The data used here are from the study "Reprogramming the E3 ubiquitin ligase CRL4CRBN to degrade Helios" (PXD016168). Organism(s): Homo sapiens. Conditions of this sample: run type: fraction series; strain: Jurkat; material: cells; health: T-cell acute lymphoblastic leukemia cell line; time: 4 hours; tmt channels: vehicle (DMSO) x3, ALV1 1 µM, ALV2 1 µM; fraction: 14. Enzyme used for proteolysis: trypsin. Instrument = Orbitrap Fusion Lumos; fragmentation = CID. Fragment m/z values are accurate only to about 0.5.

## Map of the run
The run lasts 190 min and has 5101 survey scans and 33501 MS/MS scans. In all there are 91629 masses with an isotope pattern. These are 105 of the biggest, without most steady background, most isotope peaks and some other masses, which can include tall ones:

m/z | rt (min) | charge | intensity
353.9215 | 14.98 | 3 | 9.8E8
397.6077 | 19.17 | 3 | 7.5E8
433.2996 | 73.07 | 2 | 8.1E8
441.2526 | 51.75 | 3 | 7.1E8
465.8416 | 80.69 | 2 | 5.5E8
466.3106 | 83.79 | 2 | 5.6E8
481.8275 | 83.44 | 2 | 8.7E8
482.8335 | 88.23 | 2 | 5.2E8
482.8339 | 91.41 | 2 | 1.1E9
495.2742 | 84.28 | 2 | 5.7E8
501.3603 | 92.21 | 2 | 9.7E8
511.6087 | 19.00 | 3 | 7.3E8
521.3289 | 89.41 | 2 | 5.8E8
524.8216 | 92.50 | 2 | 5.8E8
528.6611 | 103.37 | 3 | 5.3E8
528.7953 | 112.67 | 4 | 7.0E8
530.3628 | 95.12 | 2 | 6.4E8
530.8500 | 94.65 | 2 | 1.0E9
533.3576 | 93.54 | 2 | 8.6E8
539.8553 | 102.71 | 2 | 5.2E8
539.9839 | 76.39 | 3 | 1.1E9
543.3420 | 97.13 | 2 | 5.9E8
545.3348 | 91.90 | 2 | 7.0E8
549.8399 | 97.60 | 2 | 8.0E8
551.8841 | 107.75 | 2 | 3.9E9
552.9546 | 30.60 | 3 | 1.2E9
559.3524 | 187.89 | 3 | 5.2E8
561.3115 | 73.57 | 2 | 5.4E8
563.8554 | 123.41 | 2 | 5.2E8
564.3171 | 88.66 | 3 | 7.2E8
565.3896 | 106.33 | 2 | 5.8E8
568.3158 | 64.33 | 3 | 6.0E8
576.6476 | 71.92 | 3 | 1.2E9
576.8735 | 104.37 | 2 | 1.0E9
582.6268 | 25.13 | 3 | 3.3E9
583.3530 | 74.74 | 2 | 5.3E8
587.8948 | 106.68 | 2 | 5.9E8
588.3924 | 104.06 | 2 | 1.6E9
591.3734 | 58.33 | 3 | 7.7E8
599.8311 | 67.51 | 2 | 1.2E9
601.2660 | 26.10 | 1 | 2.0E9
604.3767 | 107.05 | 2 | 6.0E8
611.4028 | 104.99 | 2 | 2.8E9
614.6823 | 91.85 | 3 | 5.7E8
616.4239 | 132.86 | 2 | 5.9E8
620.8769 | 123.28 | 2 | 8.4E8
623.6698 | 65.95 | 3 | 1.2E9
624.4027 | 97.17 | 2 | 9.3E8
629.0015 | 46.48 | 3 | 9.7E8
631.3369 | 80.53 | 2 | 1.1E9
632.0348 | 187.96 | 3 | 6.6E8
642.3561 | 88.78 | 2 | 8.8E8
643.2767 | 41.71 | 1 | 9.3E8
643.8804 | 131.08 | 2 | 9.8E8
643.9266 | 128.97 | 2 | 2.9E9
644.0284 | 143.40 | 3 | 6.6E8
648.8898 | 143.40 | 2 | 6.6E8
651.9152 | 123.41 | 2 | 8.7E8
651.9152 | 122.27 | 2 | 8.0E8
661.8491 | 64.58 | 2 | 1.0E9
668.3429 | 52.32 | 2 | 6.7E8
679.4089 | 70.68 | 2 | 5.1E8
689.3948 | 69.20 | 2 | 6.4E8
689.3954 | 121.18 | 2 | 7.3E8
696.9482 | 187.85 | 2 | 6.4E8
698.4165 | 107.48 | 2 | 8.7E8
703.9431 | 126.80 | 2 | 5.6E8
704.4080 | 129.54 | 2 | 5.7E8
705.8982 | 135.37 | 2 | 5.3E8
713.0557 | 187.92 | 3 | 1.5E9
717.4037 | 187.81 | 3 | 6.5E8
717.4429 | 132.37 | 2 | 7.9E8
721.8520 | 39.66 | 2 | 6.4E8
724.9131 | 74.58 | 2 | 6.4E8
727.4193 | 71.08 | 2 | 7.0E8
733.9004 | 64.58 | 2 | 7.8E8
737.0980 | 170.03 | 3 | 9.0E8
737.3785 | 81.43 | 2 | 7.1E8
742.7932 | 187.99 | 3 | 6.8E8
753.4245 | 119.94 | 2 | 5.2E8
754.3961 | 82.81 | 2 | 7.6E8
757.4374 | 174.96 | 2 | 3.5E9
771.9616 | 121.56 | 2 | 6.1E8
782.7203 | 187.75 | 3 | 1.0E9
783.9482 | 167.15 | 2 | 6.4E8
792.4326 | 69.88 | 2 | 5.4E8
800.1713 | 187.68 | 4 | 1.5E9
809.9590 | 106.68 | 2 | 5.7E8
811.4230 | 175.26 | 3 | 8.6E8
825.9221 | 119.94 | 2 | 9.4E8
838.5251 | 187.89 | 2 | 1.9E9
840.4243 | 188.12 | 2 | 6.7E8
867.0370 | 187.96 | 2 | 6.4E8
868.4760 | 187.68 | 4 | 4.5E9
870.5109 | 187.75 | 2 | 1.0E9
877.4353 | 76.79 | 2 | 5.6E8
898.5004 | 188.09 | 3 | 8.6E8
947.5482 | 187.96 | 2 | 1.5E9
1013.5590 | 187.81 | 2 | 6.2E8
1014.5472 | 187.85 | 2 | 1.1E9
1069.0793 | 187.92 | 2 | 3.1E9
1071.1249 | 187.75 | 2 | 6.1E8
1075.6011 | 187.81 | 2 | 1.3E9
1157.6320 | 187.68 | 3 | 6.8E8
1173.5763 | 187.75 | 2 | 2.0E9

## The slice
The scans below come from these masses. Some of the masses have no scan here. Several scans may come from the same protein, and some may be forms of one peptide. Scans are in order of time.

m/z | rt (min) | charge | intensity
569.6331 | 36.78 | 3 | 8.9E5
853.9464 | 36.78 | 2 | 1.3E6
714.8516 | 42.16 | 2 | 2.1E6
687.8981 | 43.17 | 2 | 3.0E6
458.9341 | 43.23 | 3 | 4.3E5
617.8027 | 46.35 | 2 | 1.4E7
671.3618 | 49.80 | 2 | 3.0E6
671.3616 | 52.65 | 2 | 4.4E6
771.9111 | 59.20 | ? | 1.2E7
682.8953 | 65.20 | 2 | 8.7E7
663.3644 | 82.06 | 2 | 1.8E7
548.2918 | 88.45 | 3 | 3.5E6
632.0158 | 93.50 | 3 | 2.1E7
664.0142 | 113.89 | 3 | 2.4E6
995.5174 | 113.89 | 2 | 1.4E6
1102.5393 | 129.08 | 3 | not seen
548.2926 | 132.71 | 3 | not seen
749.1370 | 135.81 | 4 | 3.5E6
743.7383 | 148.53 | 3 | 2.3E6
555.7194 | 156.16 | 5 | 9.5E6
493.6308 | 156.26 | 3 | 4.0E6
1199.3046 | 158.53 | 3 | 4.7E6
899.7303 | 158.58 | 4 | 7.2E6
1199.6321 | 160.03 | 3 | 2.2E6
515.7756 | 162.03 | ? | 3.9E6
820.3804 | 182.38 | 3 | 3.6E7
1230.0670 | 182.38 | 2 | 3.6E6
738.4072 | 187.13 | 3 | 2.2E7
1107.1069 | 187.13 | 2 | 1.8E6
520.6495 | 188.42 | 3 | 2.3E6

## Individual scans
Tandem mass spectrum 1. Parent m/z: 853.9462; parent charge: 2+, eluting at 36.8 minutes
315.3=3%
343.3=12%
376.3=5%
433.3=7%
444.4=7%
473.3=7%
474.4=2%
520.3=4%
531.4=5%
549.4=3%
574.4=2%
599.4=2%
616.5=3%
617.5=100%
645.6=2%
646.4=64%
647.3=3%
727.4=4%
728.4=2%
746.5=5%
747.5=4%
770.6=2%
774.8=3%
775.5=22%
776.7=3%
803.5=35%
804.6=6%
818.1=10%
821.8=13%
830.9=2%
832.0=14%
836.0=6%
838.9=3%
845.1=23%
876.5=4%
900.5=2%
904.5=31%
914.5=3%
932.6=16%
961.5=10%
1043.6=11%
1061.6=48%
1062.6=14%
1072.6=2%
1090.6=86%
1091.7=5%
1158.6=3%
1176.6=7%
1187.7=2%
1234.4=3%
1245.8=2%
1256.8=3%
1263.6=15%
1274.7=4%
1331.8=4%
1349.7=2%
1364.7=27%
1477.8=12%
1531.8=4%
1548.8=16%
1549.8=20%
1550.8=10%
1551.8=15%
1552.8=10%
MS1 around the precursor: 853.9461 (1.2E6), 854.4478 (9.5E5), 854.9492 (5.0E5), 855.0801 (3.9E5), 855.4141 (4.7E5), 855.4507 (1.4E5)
Suggested sequence: [+229.1629]-LTSDEEGEPSGK[+229.1629] 99%
Protein: RNA polymerase-associated protein LEO1 (LEO1, Q8WVC0)
Fragment ions: y(4) (617.5), b(8) (1090.6), b(4) (646.4), y(8) (1061.6), y(6) (803.5), b(6) (904.5), y(11) (1364.7), prec-H2O++ (845.1), b(5) (775.5), y(7) (932.6), y(10) (1263.6), y(8) 13C (1062.6), b(1) (343.3), y(8)-H2O (1043.6), b(7) (961.5), y(2) (433.3), b(2) (444.4), y(9) (1176.6), y(6) 13C (804.6), b(8) 13C (1091.7), b(3) (531.4), y(1) (376.3), y(5) (746.5), a(6) (876.5), y(3) (520.3), b(11) (1331.8), b(10) (1274.7), y(7)-H2O (914.5), b(4) 13C (647.3), b(10)-H2O (1256.8), b(5) 13C (776.7), a(1) (315.3), y(9)-H2O (1158.6), b(8)-H2O (1072.6), y(4)-H2O (599.4), y(10)-H2O (1245.8), b(9) (1187.7)

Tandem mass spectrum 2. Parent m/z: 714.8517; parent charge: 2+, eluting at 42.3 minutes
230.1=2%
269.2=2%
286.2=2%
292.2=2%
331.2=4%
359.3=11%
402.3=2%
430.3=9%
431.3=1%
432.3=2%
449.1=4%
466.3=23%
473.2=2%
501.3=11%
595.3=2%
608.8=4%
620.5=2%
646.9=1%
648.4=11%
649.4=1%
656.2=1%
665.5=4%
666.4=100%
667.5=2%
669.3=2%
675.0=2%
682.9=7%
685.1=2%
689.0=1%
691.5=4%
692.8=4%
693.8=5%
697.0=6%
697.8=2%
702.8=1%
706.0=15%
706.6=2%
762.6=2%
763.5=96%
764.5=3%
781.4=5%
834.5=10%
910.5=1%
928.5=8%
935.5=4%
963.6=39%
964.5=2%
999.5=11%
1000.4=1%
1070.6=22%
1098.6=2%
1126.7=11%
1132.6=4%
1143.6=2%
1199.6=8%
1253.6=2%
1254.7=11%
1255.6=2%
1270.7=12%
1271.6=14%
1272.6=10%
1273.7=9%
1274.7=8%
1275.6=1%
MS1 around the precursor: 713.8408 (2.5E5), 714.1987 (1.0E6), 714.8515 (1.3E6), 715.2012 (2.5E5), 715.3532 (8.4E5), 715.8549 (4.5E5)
Suggested sequence: [+229.1629]-EAAFDAEYQR 99%
Protein: EP300-interacting inhibitor of differentiation 2 (EID2, Q8N6I1)
Fragment ions: y(5) (666.4), b(5) (763.5), b(7) (963.6), y(3) (466.3), y(9) (1070.6), prec-H2O++ (706.0), b(9) (1254.7), b(3) (501.3), b(8) (1126.7), b(1) (359.3), b(4) (648.4), y(8) (999.5), b(6) (834.5), b(2) (430.3), y(7) (928.5), y(6) (781.4), a(7) (935.5), a(1) (331.2), b(5) 13C (764.5), y(5) 13C (667.5), y(4) (595.3), a(4) (620.5), b(7) 13C (964.5), b(9) 13C (1255.6), b(2) 13C (431.3), y(8) 13C (1000.4)

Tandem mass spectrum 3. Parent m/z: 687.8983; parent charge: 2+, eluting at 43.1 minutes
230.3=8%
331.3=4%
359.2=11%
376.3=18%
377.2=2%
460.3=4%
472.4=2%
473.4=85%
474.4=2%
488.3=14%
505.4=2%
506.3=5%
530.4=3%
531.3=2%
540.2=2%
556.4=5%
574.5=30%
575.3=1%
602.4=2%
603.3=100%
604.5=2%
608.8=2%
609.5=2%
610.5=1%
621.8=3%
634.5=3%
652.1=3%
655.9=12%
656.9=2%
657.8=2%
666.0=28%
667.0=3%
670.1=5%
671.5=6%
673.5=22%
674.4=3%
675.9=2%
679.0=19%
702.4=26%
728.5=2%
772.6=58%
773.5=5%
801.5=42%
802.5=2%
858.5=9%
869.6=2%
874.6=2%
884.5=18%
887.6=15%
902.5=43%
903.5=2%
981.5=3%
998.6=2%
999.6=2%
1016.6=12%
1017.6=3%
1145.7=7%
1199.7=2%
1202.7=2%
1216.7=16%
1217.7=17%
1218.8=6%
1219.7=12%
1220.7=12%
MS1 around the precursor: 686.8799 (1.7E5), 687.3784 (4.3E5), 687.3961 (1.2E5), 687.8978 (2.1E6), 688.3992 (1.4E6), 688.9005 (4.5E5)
Suggested sequence: [+229.1629]-EEDVVTPK[+229.1629] 99%
Protein: Mediator of DNA damage checkpoint protein 1 (MDC1, Q14676)
Fragment ions: b(3) (603.3), y(2) (473.4), y(5) (772.6), b(6) (902.5), b(5) (801.5), y(3) (574.5), b(4) (702.4), y(4) (673.5), prec-H2O++ (679.0), b(6)-H2O (884.5), y(1) (376.3), y(6) (887.6), b(2) (488.3), y(7) (1016.6), b(1) (359.2), y(3)-H2O (556.4), a(1) (331.3), a(2) (460.3), y(4) 13C (674.4), y(7) 13C (1017.6), a(6) (874.6), b(6) 13C (903.5), y(6)-H2O (869.6), y(7)-H2O (998.6), b(5) 13C (802.5), y(1) 13C (377.2), y(2) 13C (474.4), b(3) 13C (604.5)

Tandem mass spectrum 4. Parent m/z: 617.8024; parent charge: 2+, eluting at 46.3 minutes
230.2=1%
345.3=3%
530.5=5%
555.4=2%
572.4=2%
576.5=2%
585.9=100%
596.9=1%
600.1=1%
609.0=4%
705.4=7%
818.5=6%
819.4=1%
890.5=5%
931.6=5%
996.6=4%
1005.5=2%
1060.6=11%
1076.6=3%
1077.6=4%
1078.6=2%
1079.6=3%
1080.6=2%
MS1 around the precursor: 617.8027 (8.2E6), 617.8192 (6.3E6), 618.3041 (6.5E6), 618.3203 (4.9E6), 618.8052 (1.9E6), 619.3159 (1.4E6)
Suggested sequence: [+229.1629]-LM[+15.9949]EYYDR 60%
Protein: Malonate--CoA ligase ACSF3, mitochondrial (ACSF3, Q4G176), if the peptide is right
Fragment ions: b(6) (1060.6), prec-H2O++ (609.0)

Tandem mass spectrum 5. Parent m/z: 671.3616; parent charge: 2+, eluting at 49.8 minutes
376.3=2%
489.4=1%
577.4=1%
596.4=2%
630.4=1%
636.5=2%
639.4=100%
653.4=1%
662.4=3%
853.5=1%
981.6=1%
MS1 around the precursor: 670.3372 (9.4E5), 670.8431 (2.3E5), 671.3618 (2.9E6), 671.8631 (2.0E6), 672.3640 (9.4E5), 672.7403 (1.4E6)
Suggested sequence: [+229.1629]-MSEM[+15.9949]ELK[+229.1629] 90%
Protein: Protein PRRC2C (PRRC2C, Q9Y520)
Fragment ions: prec-H2O++ (662.4), y(1) (376.3), y(2) (489.4), b(3) (577.4), b(5) (853.5)

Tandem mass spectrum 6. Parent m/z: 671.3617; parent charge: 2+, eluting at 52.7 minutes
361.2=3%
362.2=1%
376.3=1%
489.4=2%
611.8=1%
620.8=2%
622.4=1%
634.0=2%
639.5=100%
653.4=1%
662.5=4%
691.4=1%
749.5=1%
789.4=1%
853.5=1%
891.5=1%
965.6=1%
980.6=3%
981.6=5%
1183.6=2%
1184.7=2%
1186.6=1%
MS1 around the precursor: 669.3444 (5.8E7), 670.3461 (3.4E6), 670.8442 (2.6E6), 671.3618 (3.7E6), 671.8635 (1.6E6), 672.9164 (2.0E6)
Same precursor as scan 5, but 3 min later. The peaks in common include scan 5's b(5), y(1) and y(2).
Suggested sequence: [+229.1629]-MSEM[+15.9949]ELK[+229.1629] 50%; [+229.1629]-M[+15.9949]SEMELK[+229.1629] 40%
The fragments leave the site open.
Protein: Protein PRRC2C (PRRC2C, Q9Y520)
Fragment ions, taking the likeliest candidate: y(6) (981.6), prec-H2O++ (662.5), b(1) (361.2), y(2) (489.4), b(5) (853.5), y(1) (376.3)

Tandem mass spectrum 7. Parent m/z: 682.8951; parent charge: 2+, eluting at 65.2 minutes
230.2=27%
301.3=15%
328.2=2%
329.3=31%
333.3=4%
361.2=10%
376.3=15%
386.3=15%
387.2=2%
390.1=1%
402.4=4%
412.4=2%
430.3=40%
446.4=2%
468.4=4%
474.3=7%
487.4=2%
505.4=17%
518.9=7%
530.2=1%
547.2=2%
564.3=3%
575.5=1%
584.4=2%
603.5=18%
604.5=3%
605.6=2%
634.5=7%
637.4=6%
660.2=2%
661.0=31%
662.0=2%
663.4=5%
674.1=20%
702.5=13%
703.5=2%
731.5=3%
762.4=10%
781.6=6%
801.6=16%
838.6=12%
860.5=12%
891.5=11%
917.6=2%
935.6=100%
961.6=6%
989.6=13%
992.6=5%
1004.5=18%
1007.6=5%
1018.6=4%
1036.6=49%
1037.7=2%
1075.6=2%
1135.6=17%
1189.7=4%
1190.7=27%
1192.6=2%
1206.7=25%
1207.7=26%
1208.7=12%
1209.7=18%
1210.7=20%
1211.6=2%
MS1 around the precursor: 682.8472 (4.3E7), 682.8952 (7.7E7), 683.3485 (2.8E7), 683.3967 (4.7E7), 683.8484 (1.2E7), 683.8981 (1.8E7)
Suggested sequence: [+229.1629]-VTPGFEEK[+229.1629] 99%
Protein: Malonate--CoA ligase ACSF3, mitochondrial (ACSF3, Q4G176)
Fragment ions: y(6) (935.6), y(7) (1036.6), b(2) (430.3), b(1) (329.3), prec-H2O++ (674.1), y(2) (505.4), y(1) (376.3), a(1) (301.3), b(7) (989.6), b(6) (860.5), y(5) (838.6), y(3) (634.5), y(7)++ (518.9), y(4) (781.6), a(7) (961.6), y(6)++ (468.4), a(2) (402.4), y(7)-H2O (1018.6), b(5) (731.5), y(7) 13C (1037.7), b(2)-H2O (412.4), b(4) (584.4), y(2)-H2O (487.4), y(6)-H2O (917.6)

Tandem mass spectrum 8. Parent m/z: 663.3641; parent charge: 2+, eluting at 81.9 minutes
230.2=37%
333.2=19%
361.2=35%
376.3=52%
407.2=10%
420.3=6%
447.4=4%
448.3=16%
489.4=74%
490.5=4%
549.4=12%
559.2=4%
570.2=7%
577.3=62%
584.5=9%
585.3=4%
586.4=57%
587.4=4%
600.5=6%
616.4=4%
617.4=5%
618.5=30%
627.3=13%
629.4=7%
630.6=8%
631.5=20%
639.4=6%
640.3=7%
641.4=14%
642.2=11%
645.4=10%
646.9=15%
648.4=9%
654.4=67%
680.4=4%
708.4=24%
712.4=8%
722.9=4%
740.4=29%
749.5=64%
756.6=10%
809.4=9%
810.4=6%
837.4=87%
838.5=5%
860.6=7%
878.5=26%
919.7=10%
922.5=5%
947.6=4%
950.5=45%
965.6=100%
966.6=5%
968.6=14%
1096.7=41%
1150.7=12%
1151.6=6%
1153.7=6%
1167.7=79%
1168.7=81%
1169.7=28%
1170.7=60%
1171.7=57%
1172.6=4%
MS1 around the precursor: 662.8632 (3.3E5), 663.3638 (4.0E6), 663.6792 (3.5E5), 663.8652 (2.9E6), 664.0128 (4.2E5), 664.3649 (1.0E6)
Compared with scan 5, this peptide measures about 15.99 Da lighter. Recurring here: scan 5's b(3), y(1) and y(2). Shifted by that mass: scan 5's b(5) to 837.4.
Suggested sequence: [+229.1629]-MSEMELK[+229.1629] 99%
Protein: Protein PRRC2C (PRRC2C, Q9Y520)
Fragment ions: y(6) (965.6), b(5) (837.4), y(2) (489.4), prec-H2O++ (654.4), y(4) (749.5), b(3) (577.3), y(1) (376.3), b(6) (950.5), b(1) (361.2), y(3) (618.5), y(5) (878.5), b(4) (708.4), a(1) (333.2), b(2) (448.3), a(3) (549.4), a(5) (809.4), y(5)-H2O (860.6), y(3)-H2O (600.5), a(2) (420.3), a(6) (922.5), y(6) 13C (966.6), b(5) 13C (838.5), a(4) (680.4), b(3)-H2O (559.2), y(6)-H2O (947.6), y(2) 13C (490.5)

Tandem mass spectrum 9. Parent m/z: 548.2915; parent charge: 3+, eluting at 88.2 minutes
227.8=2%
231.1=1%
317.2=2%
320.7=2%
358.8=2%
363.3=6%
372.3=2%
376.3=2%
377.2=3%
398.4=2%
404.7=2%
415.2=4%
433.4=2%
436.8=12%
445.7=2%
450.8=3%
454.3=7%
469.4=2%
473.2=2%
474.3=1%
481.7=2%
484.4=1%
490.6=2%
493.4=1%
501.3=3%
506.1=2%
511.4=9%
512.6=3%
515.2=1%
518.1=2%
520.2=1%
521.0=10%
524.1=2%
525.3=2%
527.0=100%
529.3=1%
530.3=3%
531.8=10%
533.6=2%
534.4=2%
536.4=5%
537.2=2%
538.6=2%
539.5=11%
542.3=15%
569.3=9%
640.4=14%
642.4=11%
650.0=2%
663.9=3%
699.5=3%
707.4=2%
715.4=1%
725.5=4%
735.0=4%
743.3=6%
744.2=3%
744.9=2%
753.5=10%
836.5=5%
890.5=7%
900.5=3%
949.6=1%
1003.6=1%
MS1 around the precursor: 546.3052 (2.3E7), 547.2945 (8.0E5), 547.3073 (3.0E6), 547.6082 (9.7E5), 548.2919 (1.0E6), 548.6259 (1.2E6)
Suggested sequence: [+229.1629]-PAIMTM[+15.9949]LADHAAR 99%
Protein: Exportin-1 (XPO1, O14980)
Fragment ions: prec-H2O+++ (542.3), y(6) (640.4), b(6)-H2O++ (436.8), b(4) (642.4), y(7) (753.5), b(3) (511.4), y(5) (569.3), y(4) (454.3), b(6) (890.5), b(5) (743.3), b(5)-H2O (725.5), b(12)++ (735.0), y(8)++ (450.8), b(3) 13C (512.6), y(9)++ (501.3), y(8) (900.5), y(7)++ (377.2), b(11)++ (699.5), b(5) 13C (744.2), b(10)++ (663.9), y(3) (317.2), b(6)++ (445.7), y(6)++ (320.7), b(7) (1003.6)

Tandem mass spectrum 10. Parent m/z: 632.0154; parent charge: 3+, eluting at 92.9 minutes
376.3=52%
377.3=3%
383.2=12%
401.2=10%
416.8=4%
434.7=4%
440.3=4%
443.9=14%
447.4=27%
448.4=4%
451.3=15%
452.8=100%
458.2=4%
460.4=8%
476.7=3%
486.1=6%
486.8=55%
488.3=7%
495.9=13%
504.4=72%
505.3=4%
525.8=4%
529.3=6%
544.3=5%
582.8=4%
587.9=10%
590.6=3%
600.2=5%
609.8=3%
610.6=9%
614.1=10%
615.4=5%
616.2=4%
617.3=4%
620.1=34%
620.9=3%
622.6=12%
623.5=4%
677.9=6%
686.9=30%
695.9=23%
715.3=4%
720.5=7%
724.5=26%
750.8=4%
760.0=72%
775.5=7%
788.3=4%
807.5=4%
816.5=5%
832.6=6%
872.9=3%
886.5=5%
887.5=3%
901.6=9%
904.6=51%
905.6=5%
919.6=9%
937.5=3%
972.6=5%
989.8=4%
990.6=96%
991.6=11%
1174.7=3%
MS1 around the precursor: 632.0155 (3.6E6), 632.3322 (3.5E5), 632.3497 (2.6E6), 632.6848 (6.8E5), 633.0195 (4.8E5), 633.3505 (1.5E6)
Suggested sequence: [+229.1629]-PLTSFGSAPSSEGAK[+229.1629] 99%
Protein: Protein PRRC2C (PRRC2C, Q9Y520)
Fragment ions: y(7)++ (452.8), b(8) (990.6), y(3) (504.4), b(14)++ (760.0), b(8)-H2O++ (486.8), y(1) (376.3), y(7) (904.6), b(12)-H2O++ (686.9), y(2) (447.4), b(13)++ (724.5), b(12)++ (695.9), b(7)-H2O++ (451.3), y(7)-H2O++ (443.9), b(8)++ (495.9), b(11)-H2O++ (622.6), b(8) 13C (991.6), b(10)++ (587.9), b(7) (919.6), b(7)-H2O (901.6), b(7)++ (460.4), y(8)++ (488.3), y(5) (720.5), b(5) (775.5), b(6) (832.6), y(7)-H2O (886.5), y(4)-H2O (615.4), y(7) 13C (905.6), b(8)-H2O (972.6), y(3) 13C (505.3), y(2) 13C (448.4), b(2) (440.3), y(6) (807.5), b(10) (1174.7), y(1) 13C (377.3)

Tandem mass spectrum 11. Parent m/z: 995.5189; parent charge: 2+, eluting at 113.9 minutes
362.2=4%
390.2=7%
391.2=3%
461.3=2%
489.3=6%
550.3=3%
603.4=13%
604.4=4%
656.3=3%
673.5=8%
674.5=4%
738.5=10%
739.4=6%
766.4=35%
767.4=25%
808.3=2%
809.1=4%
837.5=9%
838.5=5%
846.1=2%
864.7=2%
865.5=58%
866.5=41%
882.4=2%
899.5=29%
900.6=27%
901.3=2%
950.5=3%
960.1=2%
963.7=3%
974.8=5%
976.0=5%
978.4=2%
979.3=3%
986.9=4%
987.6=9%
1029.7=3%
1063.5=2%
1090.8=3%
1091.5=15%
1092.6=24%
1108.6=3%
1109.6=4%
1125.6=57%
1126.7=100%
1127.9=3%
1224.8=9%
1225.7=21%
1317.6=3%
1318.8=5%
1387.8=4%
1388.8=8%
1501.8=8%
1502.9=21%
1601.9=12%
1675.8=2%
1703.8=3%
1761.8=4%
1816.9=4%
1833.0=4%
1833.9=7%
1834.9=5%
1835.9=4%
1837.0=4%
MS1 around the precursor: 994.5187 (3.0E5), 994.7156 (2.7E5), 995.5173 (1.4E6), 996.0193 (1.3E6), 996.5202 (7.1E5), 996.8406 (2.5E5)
Suggested sequence: [+229.1629]-C[+57.0215]VNYVPEPENSALLR 99%
Protein: 26S proteasome non-ATPase regulatory subunit 2 (PSMD2, Q13200)
Fragment ions: b(5) (865.5), y(10) (1125.6), b(5) 13C (866.5), b(4) (766.4), y(8) (899.5), b(7) (1091.5), b(3) (603.4), a(4) (738.5), y(11) (1224.8), a(5) (837.5), y(6) (673.5), b(1) (390.2), b(2) (489.3), y(6) 13C (674.5), b(3) 13C (604.4), y(12) (1387.8), a(1) (362.2), b(1) 13C (391.2), b(9) (1317.6), y(10)-NH3 (1108.6), y(8)-NH3 (882.4), a(2) (461.3)

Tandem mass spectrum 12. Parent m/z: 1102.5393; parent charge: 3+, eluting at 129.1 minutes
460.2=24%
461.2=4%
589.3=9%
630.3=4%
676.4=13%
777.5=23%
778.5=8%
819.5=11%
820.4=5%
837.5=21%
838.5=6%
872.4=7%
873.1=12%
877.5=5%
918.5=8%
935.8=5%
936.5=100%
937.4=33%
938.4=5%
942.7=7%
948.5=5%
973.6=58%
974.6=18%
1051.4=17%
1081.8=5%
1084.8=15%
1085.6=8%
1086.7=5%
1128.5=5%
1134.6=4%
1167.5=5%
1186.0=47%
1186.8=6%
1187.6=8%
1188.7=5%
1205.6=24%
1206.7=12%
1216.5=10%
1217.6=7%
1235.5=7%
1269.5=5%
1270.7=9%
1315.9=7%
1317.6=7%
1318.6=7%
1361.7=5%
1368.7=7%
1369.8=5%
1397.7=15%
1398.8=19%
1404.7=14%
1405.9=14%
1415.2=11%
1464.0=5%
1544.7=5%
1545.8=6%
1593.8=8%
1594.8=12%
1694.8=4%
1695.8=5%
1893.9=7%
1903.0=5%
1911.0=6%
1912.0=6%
Suggested sequence: [+229.1629]-T[+79.9663]PETVVPTAPELQASASTDQPVTSEPTSR 85%; [+229.1629]-TPET[+79.9663]VVPTAPELQASASTDQPVTSEPTSR 5%
The fragments leave the site open.
Protein: Mediator of DNA damage checkpoint protein 1 (MDC1, Q14676)
Fragment ions, taking the likeliest candidate: b(6) (936.5), y(9) (973.6), y(23)++ (1186.0), b(6) 13C (937.4), y(4) (460.2), b(9) (1205.6), y(7) (777.5), b(5) (837.5), y(9) 13C (974.6), y(20)++ (1051.4), y(13) (1404.7), y(13) 13C (1405.9), y(6) (676.4), b(9) 13C (1206.7), b(5)-H2O (819.5), y(11) or b(22)-H3PO4++ (1216.5), y(5) (589.3), y(7) 13C (778.5), b(6)-H2O (918.5), b(9)-H2O (1187.6), y(12) (1317.6), b(23)++ (1315.9), b(16)-H2O++ (942.7), y(12) 13C (1318.6), y(15)-NH3 (1545.8), b(9)-H2O 13C (1188.7), b(5)-H2O 13C (820.4), y(4) 13C (461.2), b(8) (1134.6)

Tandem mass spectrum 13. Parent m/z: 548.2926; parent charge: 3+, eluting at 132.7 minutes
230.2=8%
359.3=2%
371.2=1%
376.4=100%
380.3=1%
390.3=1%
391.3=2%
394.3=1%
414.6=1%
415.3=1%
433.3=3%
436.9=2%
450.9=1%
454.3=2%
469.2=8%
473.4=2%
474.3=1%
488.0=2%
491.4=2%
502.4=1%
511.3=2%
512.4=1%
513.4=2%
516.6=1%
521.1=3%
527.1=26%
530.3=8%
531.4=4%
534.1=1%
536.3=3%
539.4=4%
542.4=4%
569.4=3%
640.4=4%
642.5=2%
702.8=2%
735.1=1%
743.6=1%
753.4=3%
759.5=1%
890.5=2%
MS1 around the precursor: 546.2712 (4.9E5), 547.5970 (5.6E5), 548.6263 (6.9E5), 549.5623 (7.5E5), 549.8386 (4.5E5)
Same precursor as scan 9, but 45 min later. The peaks in common include that scan's b(3), b(6), y(5), y(6) and y(7).
Suggested sequence: [+229.1629]-PAIMTM[+15.9949]LADHAAR 55%; [+229.1629]-PAIM[+15.9949]TMLADHAAR 35%
The fragments leave the site open.
Protein: Exportin-1 (XPO1, O14980)
Fragment ions, taking the likeliest candidate: y(6) (640.4), prec-H2O+++ (542.4), y(7) (753.4), y(5) (569.4), b(3) (511.3), b(6)-H2O++ (436.9), b(6) (890.5)

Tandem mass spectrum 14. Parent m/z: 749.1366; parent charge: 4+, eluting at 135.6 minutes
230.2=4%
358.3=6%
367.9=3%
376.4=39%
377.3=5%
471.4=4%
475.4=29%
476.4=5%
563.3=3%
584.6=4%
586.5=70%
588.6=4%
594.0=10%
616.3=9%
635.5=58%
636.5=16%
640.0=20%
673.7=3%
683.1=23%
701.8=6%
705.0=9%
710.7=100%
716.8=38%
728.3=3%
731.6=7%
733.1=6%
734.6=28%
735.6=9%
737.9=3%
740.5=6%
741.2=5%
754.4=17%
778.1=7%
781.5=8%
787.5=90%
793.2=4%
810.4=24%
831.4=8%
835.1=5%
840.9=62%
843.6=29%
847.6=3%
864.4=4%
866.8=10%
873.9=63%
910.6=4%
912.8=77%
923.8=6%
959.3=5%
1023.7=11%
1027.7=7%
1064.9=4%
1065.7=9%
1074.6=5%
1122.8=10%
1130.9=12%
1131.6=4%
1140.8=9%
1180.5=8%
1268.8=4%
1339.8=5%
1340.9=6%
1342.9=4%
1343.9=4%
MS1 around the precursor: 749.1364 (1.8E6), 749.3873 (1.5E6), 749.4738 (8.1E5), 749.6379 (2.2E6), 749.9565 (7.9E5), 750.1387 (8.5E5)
Suggested sequence: [+229.1629]-DDSHPVHVDNC[+57.0215]ILNAETLVC[+57.0215]VK[+229.1629] 99%
Protein: Prolyl 3-hydroxylase 1 (P3H1, Q32P28)
Fragment ions: b(19)+++ (787.5), b(21)+++ (873.9), b(20)+++ (840.9), y(3) (635.5), y(1) (376.4), b(17)+++ (716.8), y(2) (475.4), y(4) (734.6), b(12)++ (810.4), b(16)+++ (683.1), b(15)+++ (640.0), b(18)+++ (754.4), y(3) 13C (636.5), b(18)++ (1130.9), b(16)++ (1023.7), b(13)++ (866.8), b(9)++ or b(14)+++ (616.3), y(4) 13C (735.6), b(19)++ (1180.5), b(5) (781.5), y(1)-H2O (358.3), b(14)++ (923.8), b(15)++ (959.3), y(1) 13C (377.3), y(2) 13C (476.4), y(8)-NH3 (1131.6), y(4)++ (367.9), y(5) (847.6)

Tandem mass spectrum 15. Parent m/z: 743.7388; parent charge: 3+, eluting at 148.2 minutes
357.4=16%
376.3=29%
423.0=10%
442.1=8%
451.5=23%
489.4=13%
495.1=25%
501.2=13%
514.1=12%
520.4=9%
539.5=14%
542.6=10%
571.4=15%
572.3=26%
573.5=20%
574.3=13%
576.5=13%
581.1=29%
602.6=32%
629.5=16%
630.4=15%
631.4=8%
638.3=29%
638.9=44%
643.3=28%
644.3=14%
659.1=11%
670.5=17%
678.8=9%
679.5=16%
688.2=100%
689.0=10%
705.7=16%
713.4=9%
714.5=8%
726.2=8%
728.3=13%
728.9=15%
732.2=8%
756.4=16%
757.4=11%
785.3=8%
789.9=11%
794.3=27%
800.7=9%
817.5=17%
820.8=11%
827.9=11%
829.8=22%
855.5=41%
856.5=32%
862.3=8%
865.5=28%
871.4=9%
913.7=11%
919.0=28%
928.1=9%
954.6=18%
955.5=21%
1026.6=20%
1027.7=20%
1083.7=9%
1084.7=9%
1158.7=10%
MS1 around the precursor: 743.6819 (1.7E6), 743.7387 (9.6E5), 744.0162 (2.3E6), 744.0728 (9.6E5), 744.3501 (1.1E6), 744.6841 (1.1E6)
Suggested sequence: [+229.1629]-VGPM[+15.9949]PWLGPQTDESIK[+229.1629] 99%
Protein: Ferrochelatase, mitochondrial (FECH, P22830)
Fragment ions: y(9)++ (602.6), y(1) (376.3), b(7) (1026.6), b(11)++ or y(4) (705.7), y(3) (576.5), y(2) (489.4), b(6) or y(14)-H2O++ (913.7), y(10)++ (659.1), b(8)++ (542.6), y(12)++ (800.7), b(8) (1083.7)

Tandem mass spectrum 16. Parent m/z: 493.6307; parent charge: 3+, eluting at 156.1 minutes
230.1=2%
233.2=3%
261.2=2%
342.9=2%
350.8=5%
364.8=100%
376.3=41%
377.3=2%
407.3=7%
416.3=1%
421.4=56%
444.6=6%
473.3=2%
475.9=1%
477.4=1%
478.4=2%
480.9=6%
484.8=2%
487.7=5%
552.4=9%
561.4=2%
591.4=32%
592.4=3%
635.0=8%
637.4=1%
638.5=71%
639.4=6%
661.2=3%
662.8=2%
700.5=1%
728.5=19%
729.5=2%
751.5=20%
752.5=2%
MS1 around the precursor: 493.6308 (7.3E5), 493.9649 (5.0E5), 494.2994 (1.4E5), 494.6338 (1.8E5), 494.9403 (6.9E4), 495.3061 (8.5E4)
Suggested sequence: [+229.1629]-TIFHLFDK[+229.1629] 99%
Protein: Exocyst complex component 5 (EXOC5, O00471)
Fragment ions: b(4)++ (364.8), y(3) (638.5), b(5)++ (421.4), y(1) (376.3), b(3) (591.4), y(4) (751.5), b(4) (728.5), b(7)++ (552.4), y(3) 13C (639.4), b(3) 13C (592.4), b(4) 13C (729.5), y(4) 13C (752.5), y(2)-H2O (473.3), y(1) 13C (377.3)

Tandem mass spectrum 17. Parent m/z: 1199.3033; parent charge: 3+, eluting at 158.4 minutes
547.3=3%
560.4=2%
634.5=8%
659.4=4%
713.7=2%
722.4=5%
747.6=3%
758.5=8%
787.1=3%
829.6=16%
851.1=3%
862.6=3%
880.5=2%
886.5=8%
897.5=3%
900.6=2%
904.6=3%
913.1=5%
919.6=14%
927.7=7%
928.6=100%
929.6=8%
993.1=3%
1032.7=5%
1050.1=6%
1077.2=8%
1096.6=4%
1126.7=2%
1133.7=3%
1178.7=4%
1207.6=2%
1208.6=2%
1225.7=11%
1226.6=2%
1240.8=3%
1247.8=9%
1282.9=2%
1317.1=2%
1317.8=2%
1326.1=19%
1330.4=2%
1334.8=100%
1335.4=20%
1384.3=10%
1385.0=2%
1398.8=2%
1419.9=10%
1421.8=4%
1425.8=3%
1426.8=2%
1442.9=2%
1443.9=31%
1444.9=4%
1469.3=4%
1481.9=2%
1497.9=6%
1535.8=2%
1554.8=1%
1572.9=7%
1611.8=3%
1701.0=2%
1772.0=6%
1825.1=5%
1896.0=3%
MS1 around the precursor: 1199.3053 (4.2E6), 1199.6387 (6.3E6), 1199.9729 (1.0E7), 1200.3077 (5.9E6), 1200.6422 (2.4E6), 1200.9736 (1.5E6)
Suggested sequence: [+229.1629]-SNEVVAVPTNGTVNNVAQEPVNTLGDISGNK[+229.1629] 99%
Protein: Protein PRRC2C (PRRC2C, Q9Y520)
Fragment ions: y(24)++ (1334.8), b(7) (928.6), y(12) (1443.9), y(24)-H2O++ or y(24)-NH3++ (1326.1), b(6) (829.6), y(7) (919.6), y(25)++ (1384.3), y(26)++ (1419.9), y(10) (1247.8), b(19)++ (1077.2), b(5) (758.5), b(7) 13C (929.6), y(4) (634.5), y(15)++ (886.5), y(13) (1572.9), b(13) (1497.9), y(15) (1772.0), y(18)++ (1050.1), b(16) (1825.1), b(16)++ (913.1), y(12)++ (722.4), y(8) (1032.7), y(27)++ (1469.3), b(4) (659.4), y(12) 13C (1444.9), y(21)++ (1178.7), b(10) (1240.8), y(14)++ (851.1), y(9) (1133.7), y(17)++ (993.1), y(13)++ (787.1), y(5) (747.6), b(17) (1896.0), y(3) (547.3), b(14) (1611.8), y(6) (862.6), b(23)++ (1282.9), b(3) (560.4), b(9) (1126.7), y(14) (1701.0), b(12) (1398.8)

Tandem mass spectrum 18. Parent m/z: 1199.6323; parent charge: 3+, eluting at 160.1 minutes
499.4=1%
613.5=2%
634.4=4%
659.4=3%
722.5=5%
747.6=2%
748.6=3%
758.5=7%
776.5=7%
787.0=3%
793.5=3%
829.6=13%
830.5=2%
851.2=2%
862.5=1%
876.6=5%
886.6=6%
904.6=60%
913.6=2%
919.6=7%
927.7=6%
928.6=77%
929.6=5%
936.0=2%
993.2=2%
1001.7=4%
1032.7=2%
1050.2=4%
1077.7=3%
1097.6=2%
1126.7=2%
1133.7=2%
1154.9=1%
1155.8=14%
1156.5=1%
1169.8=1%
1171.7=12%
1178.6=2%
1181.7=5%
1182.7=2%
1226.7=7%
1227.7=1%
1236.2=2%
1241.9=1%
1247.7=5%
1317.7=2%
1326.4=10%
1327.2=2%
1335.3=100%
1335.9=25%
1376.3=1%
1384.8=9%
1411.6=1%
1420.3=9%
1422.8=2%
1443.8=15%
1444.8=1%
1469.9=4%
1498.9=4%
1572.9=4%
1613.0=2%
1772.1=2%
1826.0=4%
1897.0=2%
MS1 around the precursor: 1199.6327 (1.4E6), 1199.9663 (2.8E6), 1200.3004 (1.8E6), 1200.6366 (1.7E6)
Relative to scan 17, the neutral mass is about 0.99 Da heavier. Shared peaks include that scan's y(13), y(13)++, y(15), y(15)++, y(18)++, y(21)++, y(24)++ and y(26)++.
Suggested sequence: [+229.1629]-SNEVVAVPTN[+0.9840]GTVNNVAQEPVNTLGDISGNK[+229.1629] 95%
Protein: Protein PRRC2C (PRRC2C, Q9Y520)
Fragment ions: y(24)++ (1335.3), b(7) (928.6), b(16)-H2O++ (904.6), y(12) (1443.8), b(6) (829.6), y(24)-H2O++ (1326.4), y(25)++ (1384.8), y(26)++ (1420.3), y(7) (919.6), b(5) (758.5), y(15)++ (886.6), y(10) (1247.7), b(7) 13C (929.6), y(12)++ (722.5), y(4) (634.4), b(13) (1498.9), b(16) (1826.0), y(18)++ (1050.2), y(27)++ (1469.9), y(13) (1572.9), b(19)++ (1077.7), b(4) (659.4), y(13)++ (787.0), b(16)++ (913.6), y(15) (1772.1), y(21)++ (1178.6), y(8) (1032.7), b(9) (1126.7), y(9) (1133.7), b(17) (1897.0), b(6) 13C (830.5), y(12) 13C (1444.8), y(6) (862.5)

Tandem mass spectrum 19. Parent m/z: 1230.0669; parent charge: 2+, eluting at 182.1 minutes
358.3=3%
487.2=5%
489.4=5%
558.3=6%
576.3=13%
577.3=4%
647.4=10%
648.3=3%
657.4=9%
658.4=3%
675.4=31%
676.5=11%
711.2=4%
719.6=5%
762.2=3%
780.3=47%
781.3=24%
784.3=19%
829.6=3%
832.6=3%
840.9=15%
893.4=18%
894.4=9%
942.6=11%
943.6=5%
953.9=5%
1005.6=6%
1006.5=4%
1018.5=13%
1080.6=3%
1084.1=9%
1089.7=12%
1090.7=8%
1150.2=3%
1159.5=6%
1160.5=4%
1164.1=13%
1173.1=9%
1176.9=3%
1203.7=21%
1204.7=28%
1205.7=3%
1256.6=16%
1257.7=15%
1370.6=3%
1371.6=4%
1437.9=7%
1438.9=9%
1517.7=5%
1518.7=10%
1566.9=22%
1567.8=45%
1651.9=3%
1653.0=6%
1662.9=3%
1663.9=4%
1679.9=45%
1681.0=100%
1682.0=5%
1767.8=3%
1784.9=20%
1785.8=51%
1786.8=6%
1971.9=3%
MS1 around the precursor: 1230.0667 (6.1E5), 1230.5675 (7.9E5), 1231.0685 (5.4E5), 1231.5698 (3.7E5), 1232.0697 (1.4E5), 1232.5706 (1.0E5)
Suggested sequence: [+229.1629]-QMSVPGIFNPHEIPEEMC[+57.0215]D 99%
Protein: Exportin-1 (XPO1, O14980)
Fragment ions: y(6) (780.3), b(13) (1679.9), b(4) (675.4), y(6) 13C (781.3), b(12) (1566.9), b(9) (1203.7), y(15) (1784.9), y(7) (893.4), y(10) (1256.6), y(10) 13C (1257.7), b(3) (576.3), b(8) (1089.7), b(4) 13C (676.5), b(7) (942.6), a(4) (647.4), b(4)-H2O (657.4), y(7) 13C (894.4), b(8) 13C (1090.7), b(11) (1437.9), y(9) (1159.5), b(3)-H2O (558.3), b(7) 13C (943.6), b(2) (489.4), y(12) (1517.7), y(9) 13C (1160.5), b(3) 13C (577.3), b(13)-NH3 13C (1663.9), y(11) (1370.6), b(13)-NH3 (1662.9), b(6) (829.6), a(13) (1651.9), y(15)-NH3 (1767.8), b(1) (358.3)

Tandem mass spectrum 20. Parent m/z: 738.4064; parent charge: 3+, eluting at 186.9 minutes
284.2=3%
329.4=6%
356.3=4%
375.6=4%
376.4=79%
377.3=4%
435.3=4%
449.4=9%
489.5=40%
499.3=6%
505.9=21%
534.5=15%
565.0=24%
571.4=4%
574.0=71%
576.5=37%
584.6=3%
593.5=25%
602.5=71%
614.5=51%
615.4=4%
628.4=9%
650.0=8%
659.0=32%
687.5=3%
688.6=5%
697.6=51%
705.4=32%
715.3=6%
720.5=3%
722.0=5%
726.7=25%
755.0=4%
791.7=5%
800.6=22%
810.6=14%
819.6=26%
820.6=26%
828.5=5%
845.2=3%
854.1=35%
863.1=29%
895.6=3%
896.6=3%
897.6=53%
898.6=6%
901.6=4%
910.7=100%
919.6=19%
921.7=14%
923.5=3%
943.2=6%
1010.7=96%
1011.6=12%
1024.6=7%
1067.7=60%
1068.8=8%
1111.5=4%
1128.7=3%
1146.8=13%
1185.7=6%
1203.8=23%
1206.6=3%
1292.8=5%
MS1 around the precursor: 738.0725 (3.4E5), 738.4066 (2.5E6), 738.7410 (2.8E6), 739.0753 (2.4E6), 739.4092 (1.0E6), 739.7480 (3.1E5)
Relative to scan 15, the neutral mass is about 16.00 Da lighter. The peaks in common include that scan's y(1), y(2), y(3), y(9)++, y(10)++ and y(12)++. Moved by the same mass, divided by the ion's charge: that scan's b(7) to 1010.7, b(8) to 1067.7, b(8)++ to 534.5.
Suggested sequence: [+229.1629]-VGPMPWLGPQTDESIK[+229.1629] 99%
Protein: Ferrochelatase, mitochondrial (FECH, P22830)
Fragment ions: b(15)-H2O++ (910.7), b(7) (1010.7), y(1) (376.4), y(9)++ (602.5), y(8)++ (574.0), b(8) (1067.7), b(6) (897.6), b(4) (614.5), b(11)++ (697.6), y(2) (489.5), y(3) (576.5), b(14)-H2O++ (854.1), y(4) (705.4), y(10)++ (659.0), b(14)++ (863.1), b(13)++ (819.6), y(5) (820.6), y(9)-H2O++ (593.5), y(8)-H2O++ (565.0), y(9) (1203.8), y(12)++ (800.6), b(7)++ (505.9), b(15)++ (919.6), b(8)++ (534.5), y(6) (921.7), b(13)-H2O++ (810.6), y(8) or b(9)-H2O (1146.8), b(7) 13C (1011.6), b(6)++ (449.4), y(10)-H2O++ (650.0), b(8) 13C (1068.8), y(15)++ (943.2), b(1) (329.4), y(9)-H2O (1185.7), b(6) 13C (898.6), b(10) (1292.8), y(12)-H2O++ (791.7), b(12)++ (755.0), y(1) 13C (377.3), b(4) 13C (615.4), y(8)-H2O (1128.7), y(4)-H2O (687.5)

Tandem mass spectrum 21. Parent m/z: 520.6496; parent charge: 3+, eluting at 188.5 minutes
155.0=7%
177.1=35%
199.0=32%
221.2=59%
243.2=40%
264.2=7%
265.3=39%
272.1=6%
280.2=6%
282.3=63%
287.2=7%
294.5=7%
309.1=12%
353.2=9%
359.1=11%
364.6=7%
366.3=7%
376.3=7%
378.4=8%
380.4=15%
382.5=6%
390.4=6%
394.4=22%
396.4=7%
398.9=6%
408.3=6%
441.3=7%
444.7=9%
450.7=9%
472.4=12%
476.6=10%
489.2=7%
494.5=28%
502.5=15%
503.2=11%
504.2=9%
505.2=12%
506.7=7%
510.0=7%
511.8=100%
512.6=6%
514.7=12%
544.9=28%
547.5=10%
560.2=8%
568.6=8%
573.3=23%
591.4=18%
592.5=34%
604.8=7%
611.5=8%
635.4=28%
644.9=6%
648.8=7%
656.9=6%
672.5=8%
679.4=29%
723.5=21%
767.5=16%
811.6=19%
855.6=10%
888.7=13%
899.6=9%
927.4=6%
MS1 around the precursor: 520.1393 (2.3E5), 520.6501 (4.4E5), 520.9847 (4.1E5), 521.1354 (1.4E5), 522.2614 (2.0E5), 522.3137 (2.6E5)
Suggested sequence: [+229.1629]-FVEGLIVTLSPR 90%
Protein: Symplekin (SYMPK, Q92797)
Fragment ions: y(11)++ (592.5), b(8)++ (544.9), b(7)++ (494.5), y(5) (573.3), b(6) (888.7), prec-H2O+++ (514.7), y(4) (472.4), y(3) (359.1), b(2) (476.6), b(6)++ (444.7), y(6) (672.5), y(5)++ (287.2), y(2) (272.1), b(10)++ (644.9)

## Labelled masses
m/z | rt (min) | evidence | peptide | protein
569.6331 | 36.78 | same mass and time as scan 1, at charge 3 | [+229.1629]-LTSDEEGEPSGK[+229.1629] | LEO1
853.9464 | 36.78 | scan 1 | [+229.1629]-LTSDEEGEPSGK[+229.1629] | LEO1
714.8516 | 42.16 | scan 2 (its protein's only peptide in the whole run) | [+229.1629]-EAAFDAEYQR | EID2 (rests on one peptide)
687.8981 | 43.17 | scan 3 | [+229.1629]-EEDVVTPK[+229.1629] | MDC1
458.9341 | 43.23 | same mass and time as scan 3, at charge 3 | [+229.1629]-EEDVVTPK[+229.1629] | MDC1
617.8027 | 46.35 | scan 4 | [+229.1629]-LM[+15.9949]EYYDR (uncertain) | ACSF3, if the peptide is right
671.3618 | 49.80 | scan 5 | [+229.1629]-MSEM[+15.9949]ELK[+229.1629] | PRRC2C
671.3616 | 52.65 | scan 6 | [+229.1629]-MSEM[+15.9949]ELK[+229.1629] (site uncertain) | PRRC2C
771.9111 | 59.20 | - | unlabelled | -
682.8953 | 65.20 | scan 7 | [+229.1629]-VTPGFEEK[+229.1629] | ACSF3
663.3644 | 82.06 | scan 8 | [+229.1629]-MSEMELK[+229.1629] | PRRC2C
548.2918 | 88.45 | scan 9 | [+229.1629]-PAIMTM[+15.9949]LADHAAR | XPO1
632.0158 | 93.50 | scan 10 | [+229.1629]-PLTSFGSAPSSEGAK[+229.1629] | PRRC2C
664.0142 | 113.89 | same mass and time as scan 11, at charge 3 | [+229.1629]-C[+57.0215]VNYVPEPENSALLR | PSMD2
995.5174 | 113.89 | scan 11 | [+229.1629]-C[+57.0215]VNYVPEPENSALLR | PSMD2
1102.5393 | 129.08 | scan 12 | [+229.1629]-T[+79.9663]PETVVPTAPELQASASTDQPVTSEPTSR (site uncertain) | MDC1
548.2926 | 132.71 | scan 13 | [+229.1629]-PAIMTM[+15.9949]LADHAAR (site uncertain) | XPO1
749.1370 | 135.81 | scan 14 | [+229.1629]-DDSHPVHVDNC[+57.0215]ILNAETLVC[+57.0215]VK[+229.1629] | P3H1
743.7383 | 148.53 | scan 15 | [+229.1629]-VGPM[+15.9949]PWLGPQTDESIK[+229.1629] | FECH
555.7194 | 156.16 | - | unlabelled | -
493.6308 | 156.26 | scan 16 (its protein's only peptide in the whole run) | [+229.1629]-TIFHLFDK[+229.1629] | EXOC5 (rests on one peptide)
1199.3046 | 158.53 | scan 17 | [+229.1629]-SNEVVAVPTNGTVNNVAQEPVNTLGDISGNK[+229.1629] | PRRC2C
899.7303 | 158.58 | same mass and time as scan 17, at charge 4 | [+229.1629]-SNEVVAVPTNGTVNNVAQEPVNTLGDISGNK[+229.1629] | PRRC2C
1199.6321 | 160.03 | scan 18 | [+229.1629]-SNEVVAVPTN[+0.9840]GTVNNVAQEPVNTLGDISGNK[+229.1629] | PRRC2C
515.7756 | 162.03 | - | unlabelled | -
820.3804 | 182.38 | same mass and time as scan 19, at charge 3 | [+229.1629]-QMSVPGIFNPHEIPEEMC[+57.0215]D | XPO1
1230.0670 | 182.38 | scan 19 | [+229.1629]-QMSVPGIFNPHEIPEEMC[+57.0215]D | XPO1
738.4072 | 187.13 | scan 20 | [+229.1629]-VGPMPWLGPQTDESIK[+229.1629] | FECH
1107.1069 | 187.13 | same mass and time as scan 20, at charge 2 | [+229.1629]-VGPMPWLGPQTDESIK[+229.1629] | FECH
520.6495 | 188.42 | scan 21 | [+229.1629]-FVEGLIVTLSPR | SYMPK

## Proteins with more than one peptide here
- Scans 3 and 12: 2 peptides of Mediator of DNA damage checkpoint protein 1 (MDC1, Q14676). These scans cover residues 1485-1513 and 1853-1860 of its 2089 residues.
- Scans 5, 6, 8, 10, 17 and 18: 3 peptides of Protein PRRC2C (PRRC2C, Q9Y520). These scans cover residues 1449-1479, 2026-2040 and 2655-2661 of its 2896 residues.
- Scans 9, 13 and 19: 2 peptides of Exportin-1 (XPO1, O14980). These scans cover residues 2-14 and 1053-1071 of its 1071 residues.